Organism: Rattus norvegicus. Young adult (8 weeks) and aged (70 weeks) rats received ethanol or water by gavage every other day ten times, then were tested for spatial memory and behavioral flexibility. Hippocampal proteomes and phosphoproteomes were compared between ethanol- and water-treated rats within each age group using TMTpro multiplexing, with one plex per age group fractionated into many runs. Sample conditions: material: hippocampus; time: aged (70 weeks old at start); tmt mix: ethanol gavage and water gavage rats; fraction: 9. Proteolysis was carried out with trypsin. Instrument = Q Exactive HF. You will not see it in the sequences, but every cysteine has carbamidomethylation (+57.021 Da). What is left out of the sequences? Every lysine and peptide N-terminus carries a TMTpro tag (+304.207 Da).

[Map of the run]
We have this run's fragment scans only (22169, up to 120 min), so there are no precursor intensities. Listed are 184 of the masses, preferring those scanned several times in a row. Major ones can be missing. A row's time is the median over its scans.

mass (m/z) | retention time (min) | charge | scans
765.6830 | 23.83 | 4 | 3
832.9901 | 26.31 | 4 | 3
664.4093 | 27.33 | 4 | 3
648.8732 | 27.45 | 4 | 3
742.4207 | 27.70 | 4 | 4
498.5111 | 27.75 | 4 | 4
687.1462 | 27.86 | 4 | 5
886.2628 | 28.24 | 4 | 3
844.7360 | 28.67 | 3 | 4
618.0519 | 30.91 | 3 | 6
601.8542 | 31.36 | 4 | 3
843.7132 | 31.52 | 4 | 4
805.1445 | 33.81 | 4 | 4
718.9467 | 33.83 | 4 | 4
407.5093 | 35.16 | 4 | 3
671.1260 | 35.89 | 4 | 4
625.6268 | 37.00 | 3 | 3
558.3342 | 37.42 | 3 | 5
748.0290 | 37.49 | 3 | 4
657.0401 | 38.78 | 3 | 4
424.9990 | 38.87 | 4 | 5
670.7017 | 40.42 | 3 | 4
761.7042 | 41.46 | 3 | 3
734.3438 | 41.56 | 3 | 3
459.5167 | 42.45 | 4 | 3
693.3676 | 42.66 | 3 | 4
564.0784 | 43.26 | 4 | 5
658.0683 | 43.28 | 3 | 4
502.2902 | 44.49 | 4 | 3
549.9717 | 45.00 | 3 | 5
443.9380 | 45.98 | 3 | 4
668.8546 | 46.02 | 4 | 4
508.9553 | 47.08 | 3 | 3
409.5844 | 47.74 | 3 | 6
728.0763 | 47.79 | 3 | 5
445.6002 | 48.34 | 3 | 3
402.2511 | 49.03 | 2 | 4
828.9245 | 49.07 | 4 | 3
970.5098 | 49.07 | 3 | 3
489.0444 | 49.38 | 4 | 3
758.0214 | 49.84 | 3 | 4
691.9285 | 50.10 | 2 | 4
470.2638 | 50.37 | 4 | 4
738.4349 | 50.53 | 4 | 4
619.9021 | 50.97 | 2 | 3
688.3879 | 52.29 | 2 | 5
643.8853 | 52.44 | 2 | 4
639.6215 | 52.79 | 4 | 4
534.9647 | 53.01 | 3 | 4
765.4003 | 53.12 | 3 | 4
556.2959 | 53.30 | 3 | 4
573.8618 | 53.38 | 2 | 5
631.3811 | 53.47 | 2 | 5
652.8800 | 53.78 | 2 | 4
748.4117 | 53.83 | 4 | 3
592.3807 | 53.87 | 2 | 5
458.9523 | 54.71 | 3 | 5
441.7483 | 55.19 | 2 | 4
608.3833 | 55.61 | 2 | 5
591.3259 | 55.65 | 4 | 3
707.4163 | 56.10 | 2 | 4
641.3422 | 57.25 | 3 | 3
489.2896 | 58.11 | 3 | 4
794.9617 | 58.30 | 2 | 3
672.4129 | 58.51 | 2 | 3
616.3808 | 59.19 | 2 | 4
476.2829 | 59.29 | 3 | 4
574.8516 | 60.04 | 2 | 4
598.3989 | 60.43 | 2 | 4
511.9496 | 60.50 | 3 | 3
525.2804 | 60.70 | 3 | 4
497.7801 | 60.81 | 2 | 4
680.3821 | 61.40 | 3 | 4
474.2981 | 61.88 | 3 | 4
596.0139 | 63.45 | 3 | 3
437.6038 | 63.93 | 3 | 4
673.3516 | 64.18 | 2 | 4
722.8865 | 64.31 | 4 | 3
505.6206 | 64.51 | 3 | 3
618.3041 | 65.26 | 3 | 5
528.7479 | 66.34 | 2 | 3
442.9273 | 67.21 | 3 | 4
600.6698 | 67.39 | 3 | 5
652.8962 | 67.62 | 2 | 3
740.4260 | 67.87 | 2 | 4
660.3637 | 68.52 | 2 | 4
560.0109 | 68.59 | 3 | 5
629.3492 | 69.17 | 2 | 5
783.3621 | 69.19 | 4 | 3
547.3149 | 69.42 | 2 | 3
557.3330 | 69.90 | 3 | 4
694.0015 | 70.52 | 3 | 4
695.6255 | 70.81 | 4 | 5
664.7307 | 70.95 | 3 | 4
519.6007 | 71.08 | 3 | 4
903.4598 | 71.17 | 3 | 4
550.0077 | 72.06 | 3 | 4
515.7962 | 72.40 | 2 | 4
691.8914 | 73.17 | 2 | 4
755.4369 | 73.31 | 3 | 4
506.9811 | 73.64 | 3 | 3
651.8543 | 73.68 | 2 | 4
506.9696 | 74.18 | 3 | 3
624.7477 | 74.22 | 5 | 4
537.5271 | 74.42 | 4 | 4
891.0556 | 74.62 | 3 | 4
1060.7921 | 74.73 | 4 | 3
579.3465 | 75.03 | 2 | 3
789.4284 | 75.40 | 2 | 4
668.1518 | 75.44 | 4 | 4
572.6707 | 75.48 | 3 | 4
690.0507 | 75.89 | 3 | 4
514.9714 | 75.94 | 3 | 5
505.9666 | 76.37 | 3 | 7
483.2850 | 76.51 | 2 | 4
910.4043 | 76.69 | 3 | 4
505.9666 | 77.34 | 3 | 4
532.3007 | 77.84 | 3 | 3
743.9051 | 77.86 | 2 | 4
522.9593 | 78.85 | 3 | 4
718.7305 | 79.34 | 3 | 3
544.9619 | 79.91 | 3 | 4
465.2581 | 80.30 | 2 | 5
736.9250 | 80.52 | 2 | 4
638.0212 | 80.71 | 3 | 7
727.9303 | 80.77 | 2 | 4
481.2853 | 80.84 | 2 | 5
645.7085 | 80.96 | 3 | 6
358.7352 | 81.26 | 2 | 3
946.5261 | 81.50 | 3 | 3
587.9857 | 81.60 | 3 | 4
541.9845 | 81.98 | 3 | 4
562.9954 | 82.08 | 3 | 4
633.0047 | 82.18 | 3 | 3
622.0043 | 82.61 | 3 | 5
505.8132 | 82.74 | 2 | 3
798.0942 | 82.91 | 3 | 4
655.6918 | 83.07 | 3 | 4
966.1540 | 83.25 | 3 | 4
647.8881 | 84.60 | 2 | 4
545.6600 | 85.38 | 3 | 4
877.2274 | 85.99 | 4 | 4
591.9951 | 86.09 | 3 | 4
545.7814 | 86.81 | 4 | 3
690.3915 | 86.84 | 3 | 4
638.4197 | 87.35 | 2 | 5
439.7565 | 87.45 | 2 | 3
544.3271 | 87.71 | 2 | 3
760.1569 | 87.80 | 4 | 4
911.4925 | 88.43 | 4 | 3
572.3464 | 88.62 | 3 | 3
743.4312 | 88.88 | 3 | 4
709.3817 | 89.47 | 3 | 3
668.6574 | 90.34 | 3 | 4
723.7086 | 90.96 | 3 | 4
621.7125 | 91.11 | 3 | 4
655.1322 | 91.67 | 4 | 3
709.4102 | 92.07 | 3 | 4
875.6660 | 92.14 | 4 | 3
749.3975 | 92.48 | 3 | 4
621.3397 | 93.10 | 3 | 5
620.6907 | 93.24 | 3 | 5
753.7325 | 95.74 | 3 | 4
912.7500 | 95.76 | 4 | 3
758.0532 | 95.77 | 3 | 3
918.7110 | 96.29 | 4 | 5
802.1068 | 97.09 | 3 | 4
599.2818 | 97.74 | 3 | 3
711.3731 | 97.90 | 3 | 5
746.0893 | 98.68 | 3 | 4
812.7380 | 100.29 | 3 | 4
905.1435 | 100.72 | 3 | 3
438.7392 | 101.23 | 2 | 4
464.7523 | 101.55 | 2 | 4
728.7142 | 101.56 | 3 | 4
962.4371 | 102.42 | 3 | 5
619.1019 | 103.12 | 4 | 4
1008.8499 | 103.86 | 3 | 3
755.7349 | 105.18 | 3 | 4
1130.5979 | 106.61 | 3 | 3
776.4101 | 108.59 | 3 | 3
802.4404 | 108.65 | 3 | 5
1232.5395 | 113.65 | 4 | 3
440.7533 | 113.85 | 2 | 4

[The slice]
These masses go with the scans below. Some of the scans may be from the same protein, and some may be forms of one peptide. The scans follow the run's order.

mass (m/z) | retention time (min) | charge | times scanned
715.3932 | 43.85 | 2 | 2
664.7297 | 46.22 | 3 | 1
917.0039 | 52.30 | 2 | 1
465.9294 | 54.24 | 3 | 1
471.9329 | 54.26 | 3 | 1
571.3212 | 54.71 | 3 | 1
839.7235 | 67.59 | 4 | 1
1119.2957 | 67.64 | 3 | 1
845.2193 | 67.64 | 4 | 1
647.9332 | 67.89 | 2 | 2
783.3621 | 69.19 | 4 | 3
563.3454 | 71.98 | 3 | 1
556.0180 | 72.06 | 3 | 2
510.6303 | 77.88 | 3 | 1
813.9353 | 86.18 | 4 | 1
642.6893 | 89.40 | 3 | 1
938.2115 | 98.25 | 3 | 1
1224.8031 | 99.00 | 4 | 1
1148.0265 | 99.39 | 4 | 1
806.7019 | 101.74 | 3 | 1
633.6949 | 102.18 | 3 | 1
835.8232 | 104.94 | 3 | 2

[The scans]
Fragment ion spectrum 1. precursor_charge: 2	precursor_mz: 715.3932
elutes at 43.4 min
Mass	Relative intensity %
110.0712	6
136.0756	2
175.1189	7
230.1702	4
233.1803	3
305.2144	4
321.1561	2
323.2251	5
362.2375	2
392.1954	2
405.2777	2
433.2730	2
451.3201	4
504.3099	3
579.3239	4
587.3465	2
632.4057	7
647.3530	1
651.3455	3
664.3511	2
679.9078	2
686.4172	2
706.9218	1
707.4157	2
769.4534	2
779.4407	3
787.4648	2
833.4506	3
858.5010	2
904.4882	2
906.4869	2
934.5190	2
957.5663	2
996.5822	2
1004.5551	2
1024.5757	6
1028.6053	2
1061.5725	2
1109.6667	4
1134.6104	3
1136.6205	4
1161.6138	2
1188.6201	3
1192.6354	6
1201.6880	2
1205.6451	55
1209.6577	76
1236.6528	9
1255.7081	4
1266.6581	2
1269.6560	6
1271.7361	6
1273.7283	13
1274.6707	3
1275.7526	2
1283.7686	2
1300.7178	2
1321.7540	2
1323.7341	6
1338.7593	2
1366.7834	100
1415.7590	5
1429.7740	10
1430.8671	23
Candidate sequences:
  GAAM(+15.99)VTAVAYR: 90%
Protein: Hexokinase-1 (Hk1, P05708) (or a close relative)
Assignments: y1+ 175.1189, y5+ 579.3239, y7+ 779.4407, b1+ 362.2375, b2+ 433.2730, b3+ 504.3099, b4+ 651.3455, y2-NH3+ 321.1561, y3-NH3+ 392.1954, y10-CH4SO+ 1004.5551, b4-CH4SO+ 587.3465, b5-CH4SO+ 686.4172, b6-CH4SO+ 787.4648, b6-H2O+ 833.4506, b7-CH4SO+ 858.5010, b7-H2O+ 904.4882, b8-CH4SO+ 957.5663, b9-CH4SO+ 1028.6053, a2+ 405.2777, precursor+ 1429.7740, Imm-Y 136.0756, cleaved tag 305.2144

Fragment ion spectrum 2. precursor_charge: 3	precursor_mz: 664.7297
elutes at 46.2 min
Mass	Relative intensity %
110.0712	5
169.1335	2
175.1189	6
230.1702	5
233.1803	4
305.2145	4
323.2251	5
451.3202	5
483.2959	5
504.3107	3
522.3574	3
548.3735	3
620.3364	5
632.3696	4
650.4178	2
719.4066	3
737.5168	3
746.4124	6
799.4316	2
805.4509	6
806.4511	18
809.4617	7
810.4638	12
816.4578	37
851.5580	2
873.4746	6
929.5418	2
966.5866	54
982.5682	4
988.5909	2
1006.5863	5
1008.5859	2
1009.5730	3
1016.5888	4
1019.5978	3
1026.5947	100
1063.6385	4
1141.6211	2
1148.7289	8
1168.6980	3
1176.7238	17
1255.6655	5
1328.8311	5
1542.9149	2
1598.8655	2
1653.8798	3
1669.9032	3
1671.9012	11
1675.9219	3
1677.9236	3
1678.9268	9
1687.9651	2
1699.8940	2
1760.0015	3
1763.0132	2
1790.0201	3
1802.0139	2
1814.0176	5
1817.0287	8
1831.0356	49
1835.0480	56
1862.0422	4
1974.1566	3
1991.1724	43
Candidate sequences:
  KNDPLPVSTVGTR: 99%
Protein: Integrator complex subunit 13 (Ints13, A0A8I5ZWB2)
Assignments: y1+ 175.1189, y6+ 620.3364, y7+ 719.4066, y8+ 816.4578, y9+ 929.5418, y10+ 1026.5947, y11+ 1141.6211, y12+ 1255.6655, b1+ 737.5168, b2+ 851.5580, b3+ 966.5866, b4+ 1063.6385, b5+ 1176.7238, y8-NH3+ 799.4316, y10-H2O+ 1008.5859, y10-NH3+ 1009.5730, b9-H2O+ 1542.9149, a5+ 1148.7289, cleaved tag 305.2145

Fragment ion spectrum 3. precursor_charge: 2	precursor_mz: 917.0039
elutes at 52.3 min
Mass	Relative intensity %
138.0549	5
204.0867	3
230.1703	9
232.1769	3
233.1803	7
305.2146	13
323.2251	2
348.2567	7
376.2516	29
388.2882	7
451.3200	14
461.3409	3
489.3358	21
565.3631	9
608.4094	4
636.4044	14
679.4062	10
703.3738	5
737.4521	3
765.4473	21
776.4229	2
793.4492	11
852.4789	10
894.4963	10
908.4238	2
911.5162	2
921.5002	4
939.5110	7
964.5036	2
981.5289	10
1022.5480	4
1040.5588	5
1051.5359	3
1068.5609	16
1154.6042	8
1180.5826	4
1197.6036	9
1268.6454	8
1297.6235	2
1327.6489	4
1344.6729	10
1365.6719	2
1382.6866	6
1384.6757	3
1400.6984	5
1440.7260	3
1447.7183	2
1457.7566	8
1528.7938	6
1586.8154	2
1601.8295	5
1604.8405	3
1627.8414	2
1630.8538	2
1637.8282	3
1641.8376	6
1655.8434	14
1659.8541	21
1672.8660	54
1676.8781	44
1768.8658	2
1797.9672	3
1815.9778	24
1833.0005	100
Candidate sequences:
  ALFESSTNNNK: 99%
Protein: Unconventional myosin-VI (Myo6, A0A8I6ACM8)
Assignments: y1+ 451.3200, y2+ 565.3631, y3+ 679.4062, y4+ 793.4492, y5+ 894.4963, y6+ 981.5289, y7+ 1068.5609, y8+ 1197.6036, y9+ 1344.6729, y10+ 1457.7566, b1+ 376.2516, b2+ 489.3358, b3+ 636.4044, b4+ 765.4473, b5+ 852.4789, b6+ 939.5110, b7+ 1040.5588, b8+ 1154.6042, b9+ 1268.6454, b10+ 1382.6866, y4-NH3+ 776.4229, y6-NH3+ 964.5036, y7-NH3+ 1051.5359, y8-NH3+ 1180.5826, y9-NH3+ 1327.6489, y10-NH3+ 1440.7260, b6-H2O+ 921.5002, b7-H2O+ 1022.5480, b10-NH3+ 1365.6719, a1+ 348.2567, a2+ 461.3409, a3+ 608.4094, a4+ 737.4521, a6+ 911.5162, precursor+ 1833.0005, cleaved tag 305.2146

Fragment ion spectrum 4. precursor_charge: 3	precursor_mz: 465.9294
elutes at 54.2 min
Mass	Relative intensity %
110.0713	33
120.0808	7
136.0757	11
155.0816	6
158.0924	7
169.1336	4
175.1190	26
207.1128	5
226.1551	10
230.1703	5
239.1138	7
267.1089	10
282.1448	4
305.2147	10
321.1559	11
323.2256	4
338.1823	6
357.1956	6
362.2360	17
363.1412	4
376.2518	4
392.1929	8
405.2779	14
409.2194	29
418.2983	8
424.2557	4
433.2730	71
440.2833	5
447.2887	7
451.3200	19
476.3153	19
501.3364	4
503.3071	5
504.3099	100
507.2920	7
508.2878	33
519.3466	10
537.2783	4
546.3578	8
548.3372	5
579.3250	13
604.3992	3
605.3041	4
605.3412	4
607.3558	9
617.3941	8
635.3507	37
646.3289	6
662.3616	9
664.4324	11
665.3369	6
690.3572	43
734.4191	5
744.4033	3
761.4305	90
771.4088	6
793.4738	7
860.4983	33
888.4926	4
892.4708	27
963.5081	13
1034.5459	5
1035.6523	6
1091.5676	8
Against scan 1, the neutral mass is about 34.01 Da lighter. The peaks in common include that scan's b1+, b2+, b3+, y1+ and y5+.
Candidate sequences:
  GAAMVT(-18.01)AVAYR: 90%
Protein: Hexokinase-1 (Hk1, P05708) (or a close relative)
Assignments: y1+ 175.1190, y2+ 338.1823, y3+ 409.2194, y4+ 508.2878, y5+ 579.3250, y6+ 662.3616, y7+ 761.4305, y8+ 892.4708, y9+ 963.5081, y10+ 1034.5459, b1+ 362.2360, b2+ 433.2730, b3+ 504.3099, b4+ 635.3507, b5+ 734.4191, b7+ 888.4926, y1-NH3+ 158.0924, y2-NH3+ 321.1559, y3-NH3+ 392.1929, y7-NH3+ 744.4033, a2+ 405.2779, a3+ 476.3153, a4+ 607.3558, a7+ 860.4983, internal T(-18.01)A 155.0816, Imm-Y 136.0757, cleaved tag 305.2147

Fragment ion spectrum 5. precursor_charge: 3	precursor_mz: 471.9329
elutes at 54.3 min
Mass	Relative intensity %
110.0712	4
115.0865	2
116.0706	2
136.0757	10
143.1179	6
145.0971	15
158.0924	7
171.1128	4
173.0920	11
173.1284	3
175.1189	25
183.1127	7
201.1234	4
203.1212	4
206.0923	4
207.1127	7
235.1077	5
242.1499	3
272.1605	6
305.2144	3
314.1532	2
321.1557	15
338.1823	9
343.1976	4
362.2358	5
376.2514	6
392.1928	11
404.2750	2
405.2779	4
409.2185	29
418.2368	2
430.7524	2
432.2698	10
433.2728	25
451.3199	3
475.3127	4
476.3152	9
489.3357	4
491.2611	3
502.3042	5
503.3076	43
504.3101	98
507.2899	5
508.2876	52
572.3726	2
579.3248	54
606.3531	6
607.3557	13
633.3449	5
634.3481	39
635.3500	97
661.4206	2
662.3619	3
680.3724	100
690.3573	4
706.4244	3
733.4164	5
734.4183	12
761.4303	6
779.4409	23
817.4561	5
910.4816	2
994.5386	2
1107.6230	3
Against scan 1, this peptide measures about 15.99 Da lighter. The peaks in common include scan 1's b1+, b2+, b3+, y1+, y5+ and y7+. Shifted by that mass: that scan's b4+ to 635.3500.
Candidate sequences:
  GAAMVTAVAYR: 99%
Protein: Hexokinase-1 (Hk1, P05708) (or a close relative)
Assignments: y1+ 175.1189, y2+ 338.1823, y3+ 409.2185, y4+ 508.2876, y5+ 579.3248, y6+ 680.3724, y7+ 779.4409, y8+ 910.4816, y9++ 491.2611, b1+ 362.2358, b2+ 433.2728, b3+ 504.3101, b4+ 635.3500, b5+ 734.4183, y1-NH3+ 158.0924, y2-NH3+ 321.1557, y3-NH3+ 392.1928, y6-H2O+ 662.3619, y7-H2O+ 761.4303, b6-H2O+ 817.4561, a2+ 405.2779, a3+ 476.3152, a4+ 607.3557, a5+ 706.4244, internal AV-CO 143.1179, internal TA-CO 145.0971, internal AV 171.1128, internal TA 173.0920, internal VT-CO 173.1284, internal VT-H2O 183.1127, internal VT 201.1234, internal AY-CO 207.1127, internal AY 235.1077, internal AVA 242.1499, internal VTA 272.1605, internal TAVA 343.1976, Imm-Y 136.0757, cleaved tag 305.2144

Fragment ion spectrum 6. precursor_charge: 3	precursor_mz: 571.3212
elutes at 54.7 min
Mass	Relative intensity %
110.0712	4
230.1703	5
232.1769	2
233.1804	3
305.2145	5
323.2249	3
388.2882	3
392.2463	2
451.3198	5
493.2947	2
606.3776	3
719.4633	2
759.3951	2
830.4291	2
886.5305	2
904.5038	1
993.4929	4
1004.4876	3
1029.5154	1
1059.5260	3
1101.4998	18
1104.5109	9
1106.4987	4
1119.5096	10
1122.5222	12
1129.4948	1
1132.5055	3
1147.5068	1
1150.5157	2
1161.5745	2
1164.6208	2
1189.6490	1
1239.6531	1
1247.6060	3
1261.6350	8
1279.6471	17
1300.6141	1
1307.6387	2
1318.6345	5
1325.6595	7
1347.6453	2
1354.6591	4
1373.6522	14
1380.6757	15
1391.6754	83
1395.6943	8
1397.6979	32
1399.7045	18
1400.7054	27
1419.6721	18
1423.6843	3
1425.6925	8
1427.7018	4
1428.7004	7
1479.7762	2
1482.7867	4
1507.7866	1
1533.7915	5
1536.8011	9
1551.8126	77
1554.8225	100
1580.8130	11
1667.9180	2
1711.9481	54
Candidate sequences:
  STILYAGNDK with a sodium ion in place of a proton (+21.982 Da); the site is not settled: 40%
Protein: Opioid-binding protein/cell adhesion molecule (Opcml, P32736) (or a close relative), if the peptide is right
Assignments: y1+ 451.3198, y4+ 759.3951, y5+ 830.4291, y6+ 993.4929, b1+ 392.2463, b2+ 493.2947, b3+ 606.3776, b4+ 719.4633, b9+ 1261.6350, precursor+ 1711.9481, cleaved tag 305.2145

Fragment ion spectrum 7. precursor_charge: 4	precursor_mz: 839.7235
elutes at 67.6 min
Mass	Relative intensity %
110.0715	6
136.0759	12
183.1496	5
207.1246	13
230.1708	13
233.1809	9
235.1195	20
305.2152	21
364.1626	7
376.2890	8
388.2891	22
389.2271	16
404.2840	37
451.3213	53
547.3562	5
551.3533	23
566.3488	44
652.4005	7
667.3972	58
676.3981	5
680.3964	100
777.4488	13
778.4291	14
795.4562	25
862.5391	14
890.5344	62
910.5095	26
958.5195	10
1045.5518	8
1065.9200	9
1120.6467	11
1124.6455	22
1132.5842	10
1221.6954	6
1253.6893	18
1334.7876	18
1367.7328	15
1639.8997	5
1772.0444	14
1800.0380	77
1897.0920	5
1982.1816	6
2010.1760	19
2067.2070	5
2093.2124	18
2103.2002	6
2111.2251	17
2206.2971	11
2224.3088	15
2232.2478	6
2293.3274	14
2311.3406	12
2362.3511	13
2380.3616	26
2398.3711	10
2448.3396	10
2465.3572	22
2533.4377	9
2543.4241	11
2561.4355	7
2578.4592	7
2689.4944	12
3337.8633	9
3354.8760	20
Candidate sequences:
  VFEPLPHENKPLTLSSYQTDK: 99%
Protein: Cystatin-B (Cstb, P01041)
Assignments: y1+ 451.3213, y2+ 566.3488, y3+ 667.3972, y4+ 795.4562, y5+ 958.5195, y6+ 1045.5518, y7+ 1132.5842, y13+ 2103.2002, y14+ 2232.2478, b1+ 404.2840, b2+ 551.3533, b3+ 680.3964, b4+ 777.4488, b5+ 890.5344, b7+ 1124.6455, b8+ 1253.6893, b9+ 1367.7328, b10+ 1800.0380, b11+ 1897.0920, b12+ 2010.1760, b13+ 2111.2251, b14+ 2224.3088, b15+ 2311.3406, b16+ 2398.3711, b17+ 2561.4355, b18+ 2689.4944, y4-NH3+ 778.4291, y4-H2O++ 389.2271, y16-H2O+ 2448.3396, b13-H2O+ 2093.2124, b14-H2O+ 2206.2971, b15-H2O+ 2293.3274, b16-H2O+ 2380.3616, b17-H2O+ 2543.4241, a1+ 376.2890, a3+ 652.4005, a5+ 862.5391, a10+ 1772.0444, a12+ 1982.1816, a17+ 2533.4377, internal PH-CO 207.1246, internal PH 235.1195, internal PHE 364.1626, internal NK 547.3562, internal ENK 676.3981, internal PHENK 910.5095, Imm-H 110.0715, Imm-Y 136.0759, cleaved tag 305.2152

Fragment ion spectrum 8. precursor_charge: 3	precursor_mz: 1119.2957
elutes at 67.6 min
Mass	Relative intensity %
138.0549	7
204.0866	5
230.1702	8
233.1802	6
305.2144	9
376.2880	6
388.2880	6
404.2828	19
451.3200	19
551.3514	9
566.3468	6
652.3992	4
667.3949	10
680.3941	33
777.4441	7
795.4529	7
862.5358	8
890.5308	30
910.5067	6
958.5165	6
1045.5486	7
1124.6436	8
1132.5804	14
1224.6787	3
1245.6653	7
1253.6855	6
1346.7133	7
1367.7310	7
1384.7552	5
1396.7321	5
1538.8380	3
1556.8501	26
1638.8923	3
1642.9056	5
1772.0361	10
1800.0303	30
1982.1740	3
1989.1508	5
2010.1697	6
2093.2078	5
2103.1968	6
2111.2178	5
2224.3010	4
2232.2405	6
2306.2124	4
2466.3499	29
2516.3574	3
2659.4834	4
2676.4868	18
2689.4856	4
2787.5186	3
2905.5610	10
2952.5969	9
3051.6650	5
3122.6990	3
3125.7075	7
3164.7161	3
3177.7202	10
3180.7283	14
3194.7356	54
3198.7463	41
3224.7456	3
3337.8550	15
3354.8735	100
Same neutral mass as scan 7, at another charge and at about the same time. The peaks in common include scan 7's y2+, y3+, y4+, y5+, y6+, y7+, y13+ and y14+.
Candidate sequences:
  VFEPLPHENKPLTLSSYQTDK: 99%
Protein: Cystatin-B (Cstb, P01041)
Assignments: y1+ 451.3200, y2+ 566.3468, y3+ 667.3949, y4+ 795.4529, y5+ 958.5165, y6+ 1045.5486, y7+ 1132.5804, y8+ 1245.6653, y9+ 1346.7133, y11+ 1556.8501, y12+ 1989.1508, y13+ 2103.1968, y14+ 2232.2405, y16+ 2466.3499, y18+ 2676.4868, y20+ 2952.5969, b1+ 404.2828, b2+ 551.3514, b3+ 680.3941, b4+ 777.4441, b5+ 890.5308, b7+ 1124.6436, b8+ 1253.6855, b9+ 1367.7310, b10+ 1800.0303, b12+ 2010.1697, b13+ 2111.2178, b14+ 2224.3010, b18+ 2689.4856, b20+ 2905.5610, y11-H2O+ 1538.8380, y16-H2O++ 1224.6787, y19-H2O+ 2787.5186, b13-H2O+ 2093.2078, a1+ 376.2880, a3+ 652.3992, a5+ 862.5358, a10+ 1772.0361, a12+ 1982.1740, internal PHENK 910.5067, cleaved tag 305.2144

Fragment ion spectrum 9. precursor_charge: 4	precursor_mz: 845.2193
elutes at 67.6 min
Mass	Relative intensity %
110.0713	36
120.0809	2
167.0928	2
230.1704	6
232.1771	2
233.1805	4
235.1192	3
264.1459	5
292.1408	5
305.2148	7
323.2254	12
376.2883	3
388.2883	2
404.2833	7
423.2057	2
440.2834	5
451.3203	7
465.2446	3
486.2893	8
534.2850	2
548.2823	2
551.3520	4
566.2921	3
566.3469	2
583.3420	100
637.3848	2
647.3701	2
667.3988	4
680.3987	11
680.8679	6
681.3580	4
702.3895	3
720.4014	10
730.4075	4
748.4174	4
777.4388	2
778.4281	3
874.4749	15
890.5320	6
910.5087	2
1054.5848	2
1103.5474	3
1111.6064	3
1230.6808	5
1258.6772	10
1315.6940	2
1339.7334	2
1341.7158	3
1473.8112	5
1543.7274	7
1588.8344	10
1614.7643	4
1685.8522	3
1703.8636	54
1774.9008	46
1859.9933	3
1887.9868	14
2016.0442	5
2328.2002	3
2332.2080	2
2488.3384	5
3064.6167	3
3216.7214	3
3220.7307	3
Compared with scan 8, the neutral mass is about 21.98 Da heavier. Recurring here: that scan's b1+, b2+, b3+, b4+, b5+, y1+, y2+ and y3+. Moved by the same mass: scan 8's y16+ to 2488.3384.
Candidate sequences:
  VFEPLPHENKPLTLSSYQTDK with a sodium ion in place of a proton (+21.982 Da) (unlocalised): 75%
Protein: Cystatin-B (Cstb, P01041), if the peptide is right
Assignments: y1+ 451.3203, y2+ 566.3469, y3+ 667.3988, y10++ 730.4075, y16+ 2488.3384, b1+ 404.2833, b2+ 551.3520, b3+ 680.3987, b4+ 777.4388, b5+ 890.5320, a1+ 376.2883, Imm-H 110.0713, Imm-F 120.0809, cleaved tag 305.2148

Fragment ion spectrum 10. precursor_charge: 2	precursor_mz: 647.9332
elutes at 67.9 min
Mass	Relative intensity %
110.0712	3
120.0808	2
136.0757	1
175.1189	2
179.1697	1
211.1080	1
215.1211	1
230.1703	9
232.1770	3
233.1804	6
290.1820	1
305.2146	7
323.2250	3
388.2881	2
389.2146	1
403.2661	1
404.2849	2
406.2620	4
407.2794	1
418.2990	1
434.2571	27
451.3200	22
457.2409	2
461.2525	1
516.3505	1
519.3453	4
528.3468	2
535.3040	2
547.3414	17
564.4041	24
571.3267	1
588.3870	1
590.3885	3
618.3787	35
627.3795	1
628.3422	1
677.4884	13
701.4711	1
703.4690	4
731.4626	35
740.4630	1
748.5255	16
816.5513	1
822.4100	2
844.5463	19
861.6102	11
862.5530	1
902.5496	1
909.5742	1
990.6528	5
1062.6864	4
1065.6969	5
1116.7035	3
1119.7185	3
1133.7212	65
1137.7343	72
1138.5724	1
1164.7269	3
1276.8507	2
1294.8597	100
Candidate sequences: no confident match

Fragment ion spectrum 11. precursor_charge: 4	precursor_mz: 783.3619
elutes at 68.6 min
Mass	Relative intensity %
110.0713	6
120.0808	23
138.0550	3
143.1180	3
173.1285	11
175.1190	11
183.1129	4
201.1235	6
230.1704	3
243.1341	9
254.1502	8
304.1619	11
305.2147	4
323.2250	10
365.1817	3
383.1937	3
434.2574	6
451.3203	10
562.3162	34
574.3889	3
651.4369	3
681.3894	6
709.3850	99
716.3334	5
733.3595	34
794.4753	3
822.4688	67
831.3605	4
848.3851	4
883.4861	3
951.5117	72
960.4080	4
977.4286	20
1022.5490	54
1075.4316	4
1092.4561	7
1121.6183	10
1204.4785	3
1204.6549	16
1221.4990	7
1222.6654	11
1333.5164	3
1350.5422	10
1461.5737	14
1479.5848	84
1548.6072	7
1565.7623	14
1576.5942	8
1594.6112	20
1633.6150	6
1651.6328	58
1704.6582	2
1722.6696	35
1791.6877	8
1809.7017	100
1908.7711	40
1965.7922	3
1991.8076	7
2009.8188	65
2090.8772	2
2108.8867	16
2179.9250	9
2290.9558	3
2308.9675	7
Candidate sequences:
  EQFLEAVTVSAGDEEEDEDGSREER: 99%
Protein: Sodium/calcium exchanger 2 (Slc8a2, P48768)
Assignments: y1+ 175.1190, y2+ 304.1619, y6+ 733.3595, y7+ 848.3851, y8+ 977.4286, y9+ 1092.4561, y10+ 1221.4990, y11+ 1350.5422, y12+ 1479.5848, y13+ 1594.6112, y14+ 1651.6328, y15+ 1722.6696, y16+ 1809.7017, y17+ 1908.7711, y18+ 2009.8188, y19+ 2108.8867, y20+ 2179.9250, y21+ 2308.9675, b1+ 434.2574, b2+ 562.3162, b3+ 709.3850, b4+ 822.4688, b5+ 951.5117, b6+ 1022.5490, b7+ 1121.6183, b8+ 1222.6654, y6-NH3+ 716.3334, y7-NH3+ 831.3605, y8-NH3+ 960.4080, y9-NH3+ 1075.4316, y10-NH3+ 1204.4785, y11-NH3+ 1333.5164, y12-H2O+ 1461.5737, y13-H2O+ 1576.5942, y14-H2O+ 1633.6150, y15-H2O+ 1704.6582, y16-H2O+ 1791.6877, y18-H2O+ 1991.8076, y19-H2O+ 2090.8772, y21-H2O+ 2290.9558, b8-H2O+ 1204.6549, a3+ 681.3894, a4+ 794.4753, internal VT-CO 173.1285, internal VT-H2O 183.1129, internal VT 201.1235, internal LE 243.1341, Imm-F 120.0808, cleaved tag 305.2147

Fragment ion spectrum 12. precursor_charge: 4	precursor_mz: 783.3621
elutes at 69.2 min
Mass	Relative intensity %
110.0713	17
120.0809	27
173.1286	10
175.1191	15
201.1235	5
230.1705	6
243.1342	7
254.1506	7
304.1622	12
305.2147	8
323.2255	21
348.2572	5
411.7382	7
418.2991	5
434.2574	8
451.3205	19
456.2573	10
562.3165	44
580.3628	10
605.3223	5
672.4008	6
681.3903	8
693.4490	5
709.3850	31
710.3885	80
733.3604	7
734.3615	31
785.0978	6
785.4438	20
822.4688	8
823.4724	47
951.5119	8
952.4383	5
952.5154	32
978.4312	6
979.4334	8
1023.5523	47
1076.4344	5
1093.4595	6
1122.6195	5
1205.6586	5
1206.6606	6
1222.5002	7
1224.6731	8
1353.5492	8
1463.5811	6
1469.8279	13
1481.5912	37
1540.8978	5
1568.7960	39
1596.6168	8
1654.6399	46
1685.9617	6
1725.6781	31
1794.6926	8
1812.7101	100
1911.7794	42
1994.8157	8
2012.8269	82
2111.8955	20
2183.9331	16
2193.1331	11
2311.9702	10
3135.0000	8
The same precursor as scan 11. Recurring here: that scan's b1+, b2+, b3+, b4+, b5+, y1+, y2+ and y6+.
Candidate sequences:
  EQFLEAVTVSAGDEEEDEDGSREER: 90%
Protein: Sodium/calcium exchanger 2 (Slc8a2, P48768)
Assignments: y1+ 175.1191, y2+ 304.1622, y6+ 733.3604, b1+ 434.2574, b2+ 562.3165, b3+ 709.3850, b4+ 822.4688, b5+ 951.5119, a3+ 681.3903, Imm-F 120.0809, cleaved tag 305.2147

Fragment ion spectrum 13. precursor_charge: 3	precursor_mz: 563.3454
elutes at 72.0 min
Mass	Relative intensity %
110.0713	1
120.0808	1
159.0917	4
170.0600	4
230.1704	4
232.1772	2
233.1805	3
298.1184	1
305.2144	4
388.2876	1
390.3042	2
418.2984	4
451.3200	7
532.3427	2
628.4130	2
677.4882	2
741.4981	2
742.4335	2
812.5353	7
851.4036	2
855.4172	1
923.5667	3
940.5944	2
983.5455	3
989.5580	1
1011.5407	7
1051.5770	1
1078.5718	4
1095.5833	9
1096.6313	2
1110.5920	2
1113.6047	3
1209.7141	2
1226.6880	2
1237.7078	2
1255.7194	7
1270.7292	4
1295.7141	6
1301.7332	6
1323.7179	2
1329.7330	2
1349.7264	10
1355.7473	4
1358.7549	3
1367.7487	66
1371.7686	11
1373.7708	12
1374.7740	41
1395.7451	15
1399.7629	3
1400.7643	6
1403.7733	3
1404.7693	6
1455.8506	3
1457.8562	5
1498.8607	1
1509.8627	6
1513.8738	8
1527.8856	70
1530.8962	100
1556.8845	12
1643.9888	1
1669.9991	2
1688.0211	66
Candidate sequences: not identified

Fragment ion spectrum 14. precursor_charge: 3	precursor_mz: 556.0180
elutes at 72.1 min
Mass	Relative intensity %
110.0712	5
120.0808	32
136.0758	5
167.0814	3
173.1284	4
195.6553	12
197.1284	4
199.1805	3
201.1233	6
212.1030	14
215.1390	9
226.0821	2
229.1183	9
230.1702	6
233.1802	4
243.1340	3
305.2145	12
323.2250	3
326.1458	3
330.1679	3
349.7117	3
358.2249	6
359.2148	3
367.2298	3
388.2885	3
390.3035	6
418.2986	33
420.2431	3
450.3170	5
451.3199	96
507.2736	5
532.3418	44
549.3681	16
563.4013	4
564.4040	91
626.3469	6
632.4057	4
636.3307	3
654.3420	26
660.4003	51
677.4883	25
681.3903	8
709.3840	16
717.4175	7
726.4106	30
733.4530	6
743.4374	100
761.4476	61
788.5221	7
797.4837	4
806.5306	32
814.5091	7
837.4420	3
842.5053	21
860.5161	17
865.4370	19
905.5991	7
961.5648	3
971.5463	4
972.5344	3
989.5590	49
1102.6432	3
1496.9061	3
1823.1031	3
Candidate sequences:
  INQTVEILK: 99%
Protein: Septin-5 (Septin5, Q9JJM9)
Assignments: y1+ 451.3199, y2+ 564.4040, y3+ 677.4883, y4+ 806.5306, y5+ 905.5991, b1+ 418.2986, b2+ 532.3418, b3+ 660.4003, b4+ 761.4476, b5+ 860.5161, b6+ 989.5590, b7+ 1102.6432, y4-H2O+ 788.5221, b4-H2O+ 743.4374, b5-H2O+ 842.5053, b6-H2O+ 971.5463, b6-NH3+ 972.5344, a1+ 390.3035, a3+ 632.4057, a4+ 733.4530, a6+ 961.5648, internal TV-CO 173.1284, internal TV 201.1233, internal EI-CO 215.1390, internal VE 229.1183, internal EI 243.1340, internal TVE 330.1679, cleaved tag 305.2145

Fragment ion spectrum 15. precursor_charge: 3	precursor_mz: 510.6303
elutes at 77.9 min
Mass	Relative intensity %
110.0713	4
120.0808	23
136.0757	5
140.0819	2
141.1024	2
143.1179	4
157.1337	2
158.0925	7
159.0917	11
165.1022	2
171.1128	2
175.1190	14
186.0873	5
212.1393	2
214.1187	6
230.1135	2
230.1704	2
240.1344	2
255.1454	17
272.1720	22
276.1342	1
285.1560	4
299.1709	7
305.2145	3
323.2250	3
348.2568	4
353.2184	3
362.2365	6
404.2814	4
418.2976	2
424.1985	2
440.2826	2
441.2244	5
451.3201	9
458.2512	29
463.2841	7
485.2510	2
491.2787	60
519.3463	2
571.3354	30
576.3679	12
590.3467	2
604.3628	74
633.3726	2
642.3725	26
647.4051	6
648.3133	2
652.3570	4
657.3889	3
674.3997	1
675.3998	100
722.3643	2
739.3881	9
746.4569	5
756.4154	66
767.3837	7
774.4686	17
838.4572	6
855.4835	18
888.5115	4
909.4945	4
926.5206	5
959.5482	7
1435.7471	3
Candidate sequences:
  GEIAVNALWPR: 99%
Protein: Hydroxysteroid dehydrogenase-like protein 2 (Hsdl2, Q4V8F9)
Assignments: y1+ 175.1190, y2+ 272.1720, y3+ 458.2512, y4+ 571.3354, y5+ 642.3725, y6+ 756.4154, y7+ 855.4835, y8+ 926.5206, b1+ 362.2365, b2+ 491.2787, b3+ 604.3628, b4+ 675.3998, b5+ 774.4686, b6+ 888.5115, b7+ 959.5482, y1-NH3+ 158.0925, y2-NH3+ 255.1454, y3-NH3+ 441.2244, y6-NH3+ 739.3881, y7-NH3+ 838.4572, y8-NH3+ 909.4945, b4-H2O+ 657.3889, a2+ 463.2841, a3+ 576.3679, a4+ 647.4051, internal AV-CO 143.1179, internal AV 171.1128, internal NA 186.0873, internal VN 214.1187, internal AVN 285.1560, internal NAL 299.1709, internal NALW 485.2510, Imm-W 159.0917, cleaved tag 305.2145

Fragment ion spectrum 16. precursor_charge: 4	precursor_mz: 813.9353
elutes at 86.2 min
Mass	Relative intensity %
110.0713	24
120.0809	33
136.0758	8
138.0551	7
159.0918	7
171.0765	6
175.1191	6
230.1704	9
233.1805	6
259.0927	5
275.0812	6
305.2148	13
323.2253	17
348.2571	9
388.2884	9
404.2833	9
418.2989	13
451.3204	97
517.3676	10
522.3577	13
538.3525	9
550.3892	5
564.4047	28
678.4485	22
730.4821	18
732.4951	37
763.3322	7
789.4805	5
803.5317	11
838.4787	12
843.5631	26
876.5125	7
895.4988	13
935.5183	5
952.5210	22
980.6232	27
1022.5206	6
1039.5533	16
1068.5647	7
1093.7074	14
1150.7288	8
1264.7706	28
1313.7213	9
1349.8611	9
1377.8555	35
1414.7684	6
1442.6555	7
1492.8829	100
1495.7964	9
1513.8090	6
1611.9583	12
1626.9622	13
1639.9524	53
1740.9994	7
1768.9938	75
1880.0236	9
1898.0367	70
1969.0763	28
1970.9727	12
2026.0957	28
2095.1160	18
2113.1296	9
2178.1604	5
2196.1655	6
Candidate sequences:
  VVAGVLHLGNIDFEEAGSTSGGCNLK: 99%
Protein: Unconventional myosin-VI (Myo6, A0A8I6ACM8)
Assignments: y1+ 451.3204, y2+ 564.4047, y3+ 678.4485, y4+ 838.4787, y5+ 895.4988, y6+ 952.5210, y7+ 1039.5533, b1+ 404.2833, b5+ 730.4821, b6+ 843.5631, b7+ 980.6232, b8+ 1093.7074, b9+ 1150.7288, b10+ 1264.7706, b11+ 1377.8555, b12+ 1492.8829, b13+ 1639.9524, b14+ 1768.9938, b15+ 1898.0367, b16+ 1969.0763, b17+ 2026.0957, b18+ 2113.1296, y7-NH3+ 1022.5206, b8-H2O++ 538.3525, b15-H2O+ 1880.0236, b18-H2O+ 2095.1160, b19-H2O+ 2196.1655, a11+ 1349.8611, a13+ 1611.9583, a14+ 1740.9994, internal EE 259.0927, internal CN 275.0812, Imm-H 110.0713, Imm-F 120.0809, cleaved tag 305.2148

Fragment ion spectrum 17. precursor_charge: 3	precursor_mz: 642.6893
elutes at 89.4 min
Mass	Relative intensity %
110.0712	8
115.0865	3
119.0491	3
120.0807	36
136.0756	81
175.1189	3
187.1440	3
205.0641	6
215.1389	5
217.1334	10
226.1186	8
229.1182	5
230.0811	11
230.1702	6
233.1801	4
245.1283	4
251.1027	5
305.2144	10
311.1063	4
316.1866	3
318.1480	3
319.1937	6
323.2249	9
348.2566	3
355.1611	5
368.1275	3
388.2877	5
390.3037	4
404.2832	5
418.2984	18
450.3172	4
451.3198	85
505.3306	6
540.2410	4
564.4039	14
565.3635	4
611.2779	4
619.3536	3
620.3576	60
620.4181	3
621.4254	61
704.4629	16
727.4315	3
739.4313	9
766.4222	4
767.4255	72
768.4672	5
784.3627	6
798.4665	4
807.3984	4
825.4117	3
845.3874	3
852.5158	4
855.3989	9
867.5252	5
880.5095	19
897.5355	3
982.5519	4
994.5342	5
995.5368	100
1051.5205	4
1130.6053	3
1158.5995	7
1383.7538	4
Candidate sequences:
  ISDFLDYM(+15.99)GIK: 99%
Protein: Hexokinase-1 (Hk1, P05708)
Assignments: y1+ 451.3198, y2+ 564.4039, y3+ 621.4254, y4+ 768.4672, b1+ 418.2984, b2+ 505.3306, b3+ 620.3576, b4+ 767.4255, b5+ 880.5095, b6+ 995.5368, b7+ 1158.5995, y4-CH4SO+ 704.4629, y5-CH4SO+ 867.5252, y6-CH4SO+ 982.5519, a1+ 390.3037, a4+ 739.4313, a5+ 852.5158, a7+ 1130.6053, internal M(+15.99)G 205.0641, internal LD 229.1182, internal YM(+15.99) 311.1063, internal M(+15.99)GI 318.1480, internal YM(+15.99)G 368.1275, Imm-F 120.0807, Imm-Y 136.0756, cleaved tag 305.2144

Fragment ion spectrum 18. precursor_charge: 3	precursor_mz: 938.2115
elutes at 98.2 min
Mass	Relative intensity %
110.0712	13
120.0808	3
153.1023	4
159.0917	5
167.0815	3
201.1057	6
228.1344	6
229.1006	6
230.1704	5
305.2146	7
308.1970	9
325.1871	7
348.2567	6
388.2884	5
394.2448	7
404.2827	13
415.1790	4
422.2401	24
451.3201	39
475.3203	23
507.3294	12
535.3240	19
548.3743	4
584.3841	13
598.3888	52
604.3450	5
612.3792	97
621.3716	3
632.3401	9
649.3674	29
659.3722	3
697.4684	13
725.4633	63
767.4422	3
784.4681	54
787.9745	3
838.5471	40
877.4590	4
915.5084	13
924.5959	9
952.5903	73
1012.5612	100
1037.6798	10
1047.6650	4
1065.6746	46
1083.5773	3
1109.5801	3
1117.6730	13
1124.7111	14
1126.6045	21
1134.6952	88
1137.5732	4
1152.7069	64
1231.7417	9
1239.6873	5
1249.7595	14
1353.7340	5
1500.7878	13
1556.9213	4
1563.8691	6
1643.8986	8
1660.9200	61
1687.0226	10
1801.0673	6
Candidate sequences:
  VAHILNLSPPLNLNPMWFK: 99%
Protein: Hydroxysteroid dehydrogenase-like protein 2 (Hsdl2, Q4V8F9)
Assignments: y1+ 451.3201, y2+ 598.3888, y3+ 784.4681, y4+ 915.5084, y5+ 1012.5612, y6+ 1126.6045, y7+ 1239.6873, y8+ 1353.7340, y10+ 1563.8691, y11+ 1660.9200, b1+ 404.2827, b2+ 475.3203, b3+ 612.3792, b4+ 725.4633, b5+ 838.5471, b6+ 952.5903, b7+ 1065.6746, b8+ 1152.7069, b9+ 1249.7595, b13+ 1687.0226, b14+ 1801.0673, y3-NH3+ 767.4422, y6-NH3+ 1109.5801, y11-NH3+ 1643.8986, b7-H2O+ 1047.6650, b8-H2O+ 1134.6952, b9-H2O+ 1231.7417, b12-NH3+ 1556.9213, a3+ 584.3841, a4+ 697.4684, a6+ 924.5959, a7+ 1037.6798, a8+ 1124.7111, internal PM-CO 201.1057, internal LN 228.1344, internal PM 229.1006, internal PPL 308.1970, internal PLN 325.1871, internal PMW 415.1790, internal PPLN 422.2401, internal PPLNL 535.3240, internal PPLNLN 649.3674, Imm-H 110.0712, Imm-F 120.0808, Imm-W 159.0917, cleaved tag 305.2146

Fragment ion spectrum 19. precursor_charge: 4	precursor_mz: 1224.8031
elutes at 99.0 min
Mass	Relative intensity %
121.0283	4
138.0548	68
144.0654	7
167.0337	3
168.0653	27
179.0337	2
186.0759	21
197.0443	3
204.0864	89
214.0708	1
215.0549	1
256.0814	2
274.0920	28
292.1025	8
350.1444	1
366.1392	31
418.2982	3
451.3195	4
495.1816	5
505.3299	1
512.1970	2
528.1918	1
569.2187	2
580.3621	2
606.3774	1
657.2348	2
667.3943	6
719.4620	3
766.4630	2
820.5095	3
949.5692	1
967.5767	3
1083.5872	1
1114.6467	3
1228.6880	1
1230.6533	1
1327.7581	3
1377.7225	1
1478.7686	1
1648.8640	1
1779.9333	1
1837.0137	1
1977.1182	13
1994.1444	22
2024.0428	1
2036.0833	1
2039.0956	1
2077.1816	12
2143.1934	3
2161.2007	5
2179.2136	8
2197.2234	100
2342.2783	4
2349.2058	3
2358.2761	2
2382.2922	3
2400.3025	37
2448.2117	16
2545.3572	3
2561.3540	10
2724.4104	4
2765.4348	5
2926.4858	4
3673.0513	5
Candidate sequences:
  ISTLTFFNVSEK plus an N-glycan near 2902 Da; its composition is open: 90%
Protein: Opioid-binding protein/cell adhesion molecule (Opcml, P32736)
Assignments: y1+ 451.3195, y2+ 580.3621, y3+ 667.3943, y4+ 766.4630, b1+ 418.2982, b2+ 505.3299, b3+ 606.3774, b4+ 719.4620, b5+ 820.5095, b6+ 967.5767, b7+ 1114.6467, b8+ 1228.6880, b9+ 1327.7581, b6-H2O+ 949.5692, HexNAc fragment oxonium 138.0548, HexNAc fragment oxonium 144.0654, HexNAc-2H2O oxonium 168.0653, HexNAc-H2O oxonium 186.0759, HexNAc oxonium 204.0864, NeuAc-H2O oxonium 274.0920, NeuAc oxonium 292.1025, HexHexNAc oxonium 366.1392, Hex2HexNAc oxonium 528.1918, HexHexNAcNeuAc oxonium 657.2348, Y0+ 1994.1444, Y1+ 2197.2234, Y2+ 2400.3025, Y4+ 2724.4104

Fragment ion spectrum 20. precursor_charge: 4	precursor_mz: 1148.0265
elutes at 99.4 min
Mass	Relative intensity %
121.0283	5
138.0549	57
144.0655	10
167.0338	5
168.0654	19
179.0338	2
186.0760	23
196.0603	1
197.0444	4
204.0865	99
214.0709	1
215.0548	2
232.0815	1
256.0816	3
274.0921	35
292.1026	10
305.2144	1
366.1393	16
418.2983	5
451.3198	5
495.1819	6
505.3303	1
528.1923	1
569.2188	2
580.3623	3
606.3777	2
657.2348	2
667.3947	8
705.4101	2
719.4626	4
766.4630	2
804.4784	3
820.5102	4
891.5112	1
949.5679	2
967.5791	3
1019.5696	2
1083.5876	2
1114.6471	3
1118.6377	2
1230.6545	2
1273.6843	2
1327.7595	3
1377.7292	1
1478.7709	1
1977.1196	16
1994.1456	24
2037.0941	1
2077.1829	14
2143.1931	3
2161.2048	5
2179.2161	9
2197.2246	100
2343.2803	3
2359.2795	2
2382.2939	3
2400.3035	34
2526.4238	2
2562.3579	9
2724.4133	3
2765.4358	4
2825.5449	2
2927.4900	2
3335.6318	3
Candidate sequences:
  ISTLTFFN(+2594.94)VSEK: 90%
Protein: Opioid-binding protein/cell adhesion molecule (Opcml, P32736)
Assignments: y1+ 451.3198, y2+ 580.3623, y3+ 667.3947, y4+ 766.4630, b1+ 418.2983, b2+ 505.3303, b3+ 606.3777, b4+ 719.4626, b5+ 820.5102, b6+ 967.5791, b7+ 1114.6471, b9+ 1327.7595, b6-H2O+ 949.5679, HexNAc fragment oxonium 138.0549, HexNAc fragment oxonium 144.0655, HexNAc-2H2O oxonium 168.0654, HexNAc-H2O oxonium 186.0760, HexNAc oxonium 204.0865, NeuAc-H2O oxonium 274.0921, NeuAc oxonium 292.1026, HexHexNAc oxonium 366.1393, Hex2HexNAc oxonium 528.1923, HexHexNAcNeuAc oxonium 657.2348, Y2+Fuc++ 1273.6843, Y0+ 1994.1456, Y1+ 2197.2246, Y1+Fuc+ 2343.2803, Y2+ 2400.3035, Y3+ 2562.3579, Y4+ 2724.4133, cleaved tag 305.2144

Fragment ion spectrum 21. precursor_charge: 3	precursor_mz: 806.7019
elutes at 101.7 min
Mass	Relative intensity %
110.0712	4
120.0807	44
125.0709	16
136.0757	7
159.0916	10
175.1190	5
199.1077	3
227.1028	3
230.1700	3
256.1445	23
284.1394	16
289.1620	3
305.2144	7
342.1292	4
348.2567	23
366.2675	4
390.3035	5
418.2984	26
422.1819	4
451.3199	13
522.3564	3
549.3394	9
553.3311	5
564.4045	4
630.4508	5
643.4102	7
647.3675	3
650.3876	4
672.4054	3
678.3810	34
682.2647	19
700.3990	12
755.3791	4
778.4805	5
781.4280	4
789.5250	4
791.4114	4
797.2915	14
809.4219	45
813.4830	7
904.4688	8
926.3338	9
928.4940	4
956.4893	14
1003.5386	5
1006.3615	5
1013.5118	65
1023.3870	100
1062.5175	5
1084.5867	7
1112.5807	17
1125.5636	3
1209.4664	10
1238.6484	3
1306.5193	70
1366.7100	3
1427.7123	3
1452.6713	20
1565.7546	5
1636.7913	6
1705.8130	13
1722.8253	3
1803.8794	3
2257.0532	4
Candidate sequences:
  LMEMFGVPWPEDMECSR: 99%
Protein: Frizzled-3 (Fzd3, A6K6J1)
Assignments: y1+ 175.1190, y3+ 422.1819, y5+ 682.2647, y6+ 797.2915, y7+ 926.3338, y8+ 1023.3870, y9+ 1209.4664, y10+ 1306.5193, b1+ 418.2984, b2+ 549.3394, b3+ 678.3810, b4+ 809.4219, b5+ 956.4893, b6+ 1013.5118, b7+ 1112.5807, y8-NH3+ 1006.3615, b4-H2O+ 791.4114, a1+ 390.3035, a3+ 650.3876, a4+ 781.4280, a5+ 928.4940, a7+ 1084.5867, internal PE-CO 199.1077, internal PE 227.1028, internal PW-CO 256.1445, internal PW 284.1394, internal PED 342.1292, Imm-F 120.0807, Imm-W 159.0916, cleaved tag 305.2144

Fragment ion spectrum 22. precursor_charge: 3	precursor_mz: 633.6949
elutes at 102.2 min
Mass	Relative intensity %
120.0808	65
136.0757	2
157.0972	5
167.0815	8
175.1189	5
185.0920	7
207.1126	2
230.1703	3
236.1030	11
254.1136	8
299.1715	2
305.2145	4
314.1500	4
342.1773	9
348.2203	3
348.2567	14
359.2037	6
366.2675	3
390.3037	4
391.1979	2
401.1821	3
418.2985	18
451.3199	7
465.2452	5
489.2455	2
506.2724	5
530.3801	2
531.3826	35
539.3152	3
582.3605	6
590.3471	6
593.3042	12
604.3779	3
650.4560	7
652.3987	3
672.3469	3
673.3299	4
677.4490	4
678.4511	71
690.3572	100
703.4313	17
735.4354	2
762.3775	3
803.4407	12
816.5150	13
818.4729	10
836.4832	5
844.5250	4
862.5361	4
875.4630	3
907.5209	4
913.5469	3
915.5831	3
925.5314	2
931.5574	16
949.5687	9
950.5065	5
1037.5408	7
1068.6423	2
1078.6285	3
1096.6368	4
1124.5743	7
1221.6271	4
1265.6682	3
Candidate sequences:
  LLFPSSFLPSFPSR: 99%
Protein: Phosphatidylinositol-4-phosphate 3-kinase, catalytic subunit type 2 beta (Pik3c2b, A0A0G2K1Q0)
Assignments: y1+ 175.1189, y3+ 359.2037, y4+ 506.2724, y5+ 593.3042, y6+ 690.3572, y7+ 803.4407, y8+ 950.5065, y9+ 1037.5408, y10+ 1124.5743, y11+ 1221.6271, b1+ 418.2985, b2+ 531.3826, b3+ 678.4511, b5+ 862.5361, b6+ 949.5687, b7+ 1096.6368, y3-NH3+ 342.1773, y4-NH3+ 489.2455, y6-H2O+ 672.3469, y6-NH3+ 673.3299, b5-H2O+ 844.5250, b6-H2O+ 931.5574, b7-H2O+ 1078.6285, a1+ 390.3037, a3+ 650.4560, a7+ 1068.6423, internal PS-CO 157.0972, internal PS-H2O 167.0815, internal PS 185.0920, Imm-F 120.0808, cleaved tag 305.2145

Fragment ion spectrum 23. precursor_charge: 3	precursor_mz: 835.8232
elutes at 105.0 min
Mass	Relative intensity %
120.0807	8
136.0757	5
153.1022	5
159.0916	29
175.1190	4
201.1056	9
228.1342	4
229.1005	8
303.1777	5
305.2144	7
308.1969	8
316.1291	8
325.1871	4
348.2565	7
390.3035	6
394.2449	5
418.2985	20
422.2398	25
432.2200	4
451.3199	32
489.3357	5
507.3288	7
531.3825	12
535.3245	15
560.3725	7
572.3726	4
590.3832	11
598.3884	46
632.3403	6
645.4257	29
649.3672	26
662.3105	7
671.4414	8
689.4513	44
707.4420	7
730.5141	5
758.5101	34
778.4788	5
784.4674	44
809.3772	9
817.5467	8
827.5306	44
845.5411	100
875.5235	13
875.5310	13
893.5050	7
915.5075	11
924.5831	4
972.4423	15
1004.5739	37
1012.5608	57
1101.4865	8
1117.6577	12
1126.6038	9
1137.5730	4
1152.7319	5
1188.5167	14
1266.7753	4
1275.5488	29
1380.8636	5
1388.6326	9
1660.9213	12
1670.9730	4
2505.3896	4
Compared with scan 18, this peptide measures about 307.16 Da lighter. Shared peaks include that scan's y1+, y2+, y3+, y4+, y5+, y6+ and y11+. Shifted by that mass: scan 18's b4+ to 418.2985 (b1+ here), b5+ to 531.3825 (b2+ here), b6+ to 645.4257 (b3+ here), b7+ to 758.5101 (b4+ here), b8+ to 845.5411 (b5+ here).
Candidate sequences:
  ILNLSPPLNLNPMWFK: 99%
Protein: Hydroxysteroid dehydrogenase-like protein 2 (Hsdl2, Q4V8F9)
Assignments: y1+ 451.3199, y2+ 598.3884, y3+ 784.4674, y4+ 915.5075, y5+ 1012.5608, y6+ 1126.6038, y11+ 1660.9213, b1+ 418.2985, b2+ 531.3825, b3+ 645.4257, b4+ 758.5101, b5+ 845.5411, b8+ 1152.7319, b9+ 1266.7753, b5-H2O+ 827.5306, b6-H2O+ 924.5831, a1+ 390.3035, a4+ 730.5141, a5+ 817.5467, internal PM-CO 201.1056, internal LN 228.1342, internal PM 229.1005, internal PPL 308.1969, internal PLN 325.1871, internal PPLN 422.2398, internal PPLNL 535.3245, internal PPLNLN 649.3672, Imm-F 120.0807, Imm-W 159.0916, cleaved tag 305.2144

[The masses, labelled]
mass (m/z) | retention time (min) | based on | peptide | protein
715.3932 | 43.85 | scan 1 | GAAM(+15.99)VTAVAYR | Hk1 (or a close relative)
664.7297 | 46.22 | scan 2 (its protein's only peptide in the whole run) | KNDPLPVSTVGTR | Ints13 (rests on one peptide)
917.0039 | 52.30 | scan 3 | ALFESSTNNNK | Myo6
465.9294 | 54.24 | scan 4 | GAAMVT(-18.01)AVAYR | Hk1 (or a close relative)
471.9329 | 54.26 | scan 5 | GAAMVTAVAYR | Hk1 (or a close relative)
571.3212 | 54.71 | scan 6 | STILYAGNDK with a sodium ion in place of a proton (+21.982 Da) (unlocalised) (only a guess) | Opcml (or a close relative), if the peptide is right
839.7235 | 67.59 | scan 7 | VFEPLPHENKPLTLSSYQTDK | Cstb
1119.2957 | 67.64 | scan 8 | VFEPLPHENKPLTLSSYQTDK | Cstb
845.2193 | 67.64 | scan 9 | VFEPLPHENKPLTLSSYQTDK and a sodium ion in place of a proton (+21.982 Da), position not fixed by the fragments (uncertain) | Cstb, if the peptide is right
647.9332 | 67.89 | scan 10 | unknown | -
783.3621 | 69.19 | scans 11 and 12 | EQFLEAVTVSAGDEEEDEDGSREER | Slc8a2
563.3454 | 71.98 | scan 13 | unknown | -
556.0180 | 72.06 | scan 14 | INQTVEILK | Septin5
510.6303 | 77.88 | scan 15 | GEIAVNALWPR | Hsdl2
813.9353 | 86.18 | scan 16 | VVAGVLHLGNIDFEEAGSTSGGCNLK | Myo6
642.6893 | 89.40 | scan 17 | ISDFLDYM(+15.99)GIK | Hk1
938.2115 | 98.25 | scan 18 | VAHILNLSPPLNLNPMWFK | Hsdl2
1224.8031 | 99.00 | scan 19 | ISTLTFFNVSEK carrying about 2902 Da of N-glycan of unsettled composition | Opcml
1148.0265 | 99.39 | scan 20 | ISTLTFFN(+2594.94)VSEK | Opcml
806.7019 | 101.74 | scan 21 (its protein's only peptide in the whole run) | LMEMFGVPWPEDMECSR | Fzd3 (rests on one peptide)
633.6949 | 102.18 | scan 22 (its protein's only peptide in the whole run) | LLFPSSFLPSFPSR | Pik3c2b (rests on one peptide)
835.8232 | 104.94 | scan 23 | ILNLSPPLNLNPMWFK | Hsdl2

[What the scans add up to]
- Scans 1, 4, 5 and 17: 2 peptides of Hexokinase-1 (Hk1, P05708). These scans cover residues 452-462 and 582-592 of its 918 residues. 1 of the peptides could also come from a close relative.
- Scans 3 and 16: 2 peptides of Unconventional myosin-VI (Myo6, A0A8I6ACM8). These scans cover residues 340-365 and 619-629 of its 1294 residues.
- Scans 15, 18 and 23: 3 peptides of Hydroxysteroid dehydrogenase-like protein 2 (Hsdl2, Q4V8F9). These scans cover residues 145-163 and 188-198 of its 524 residues.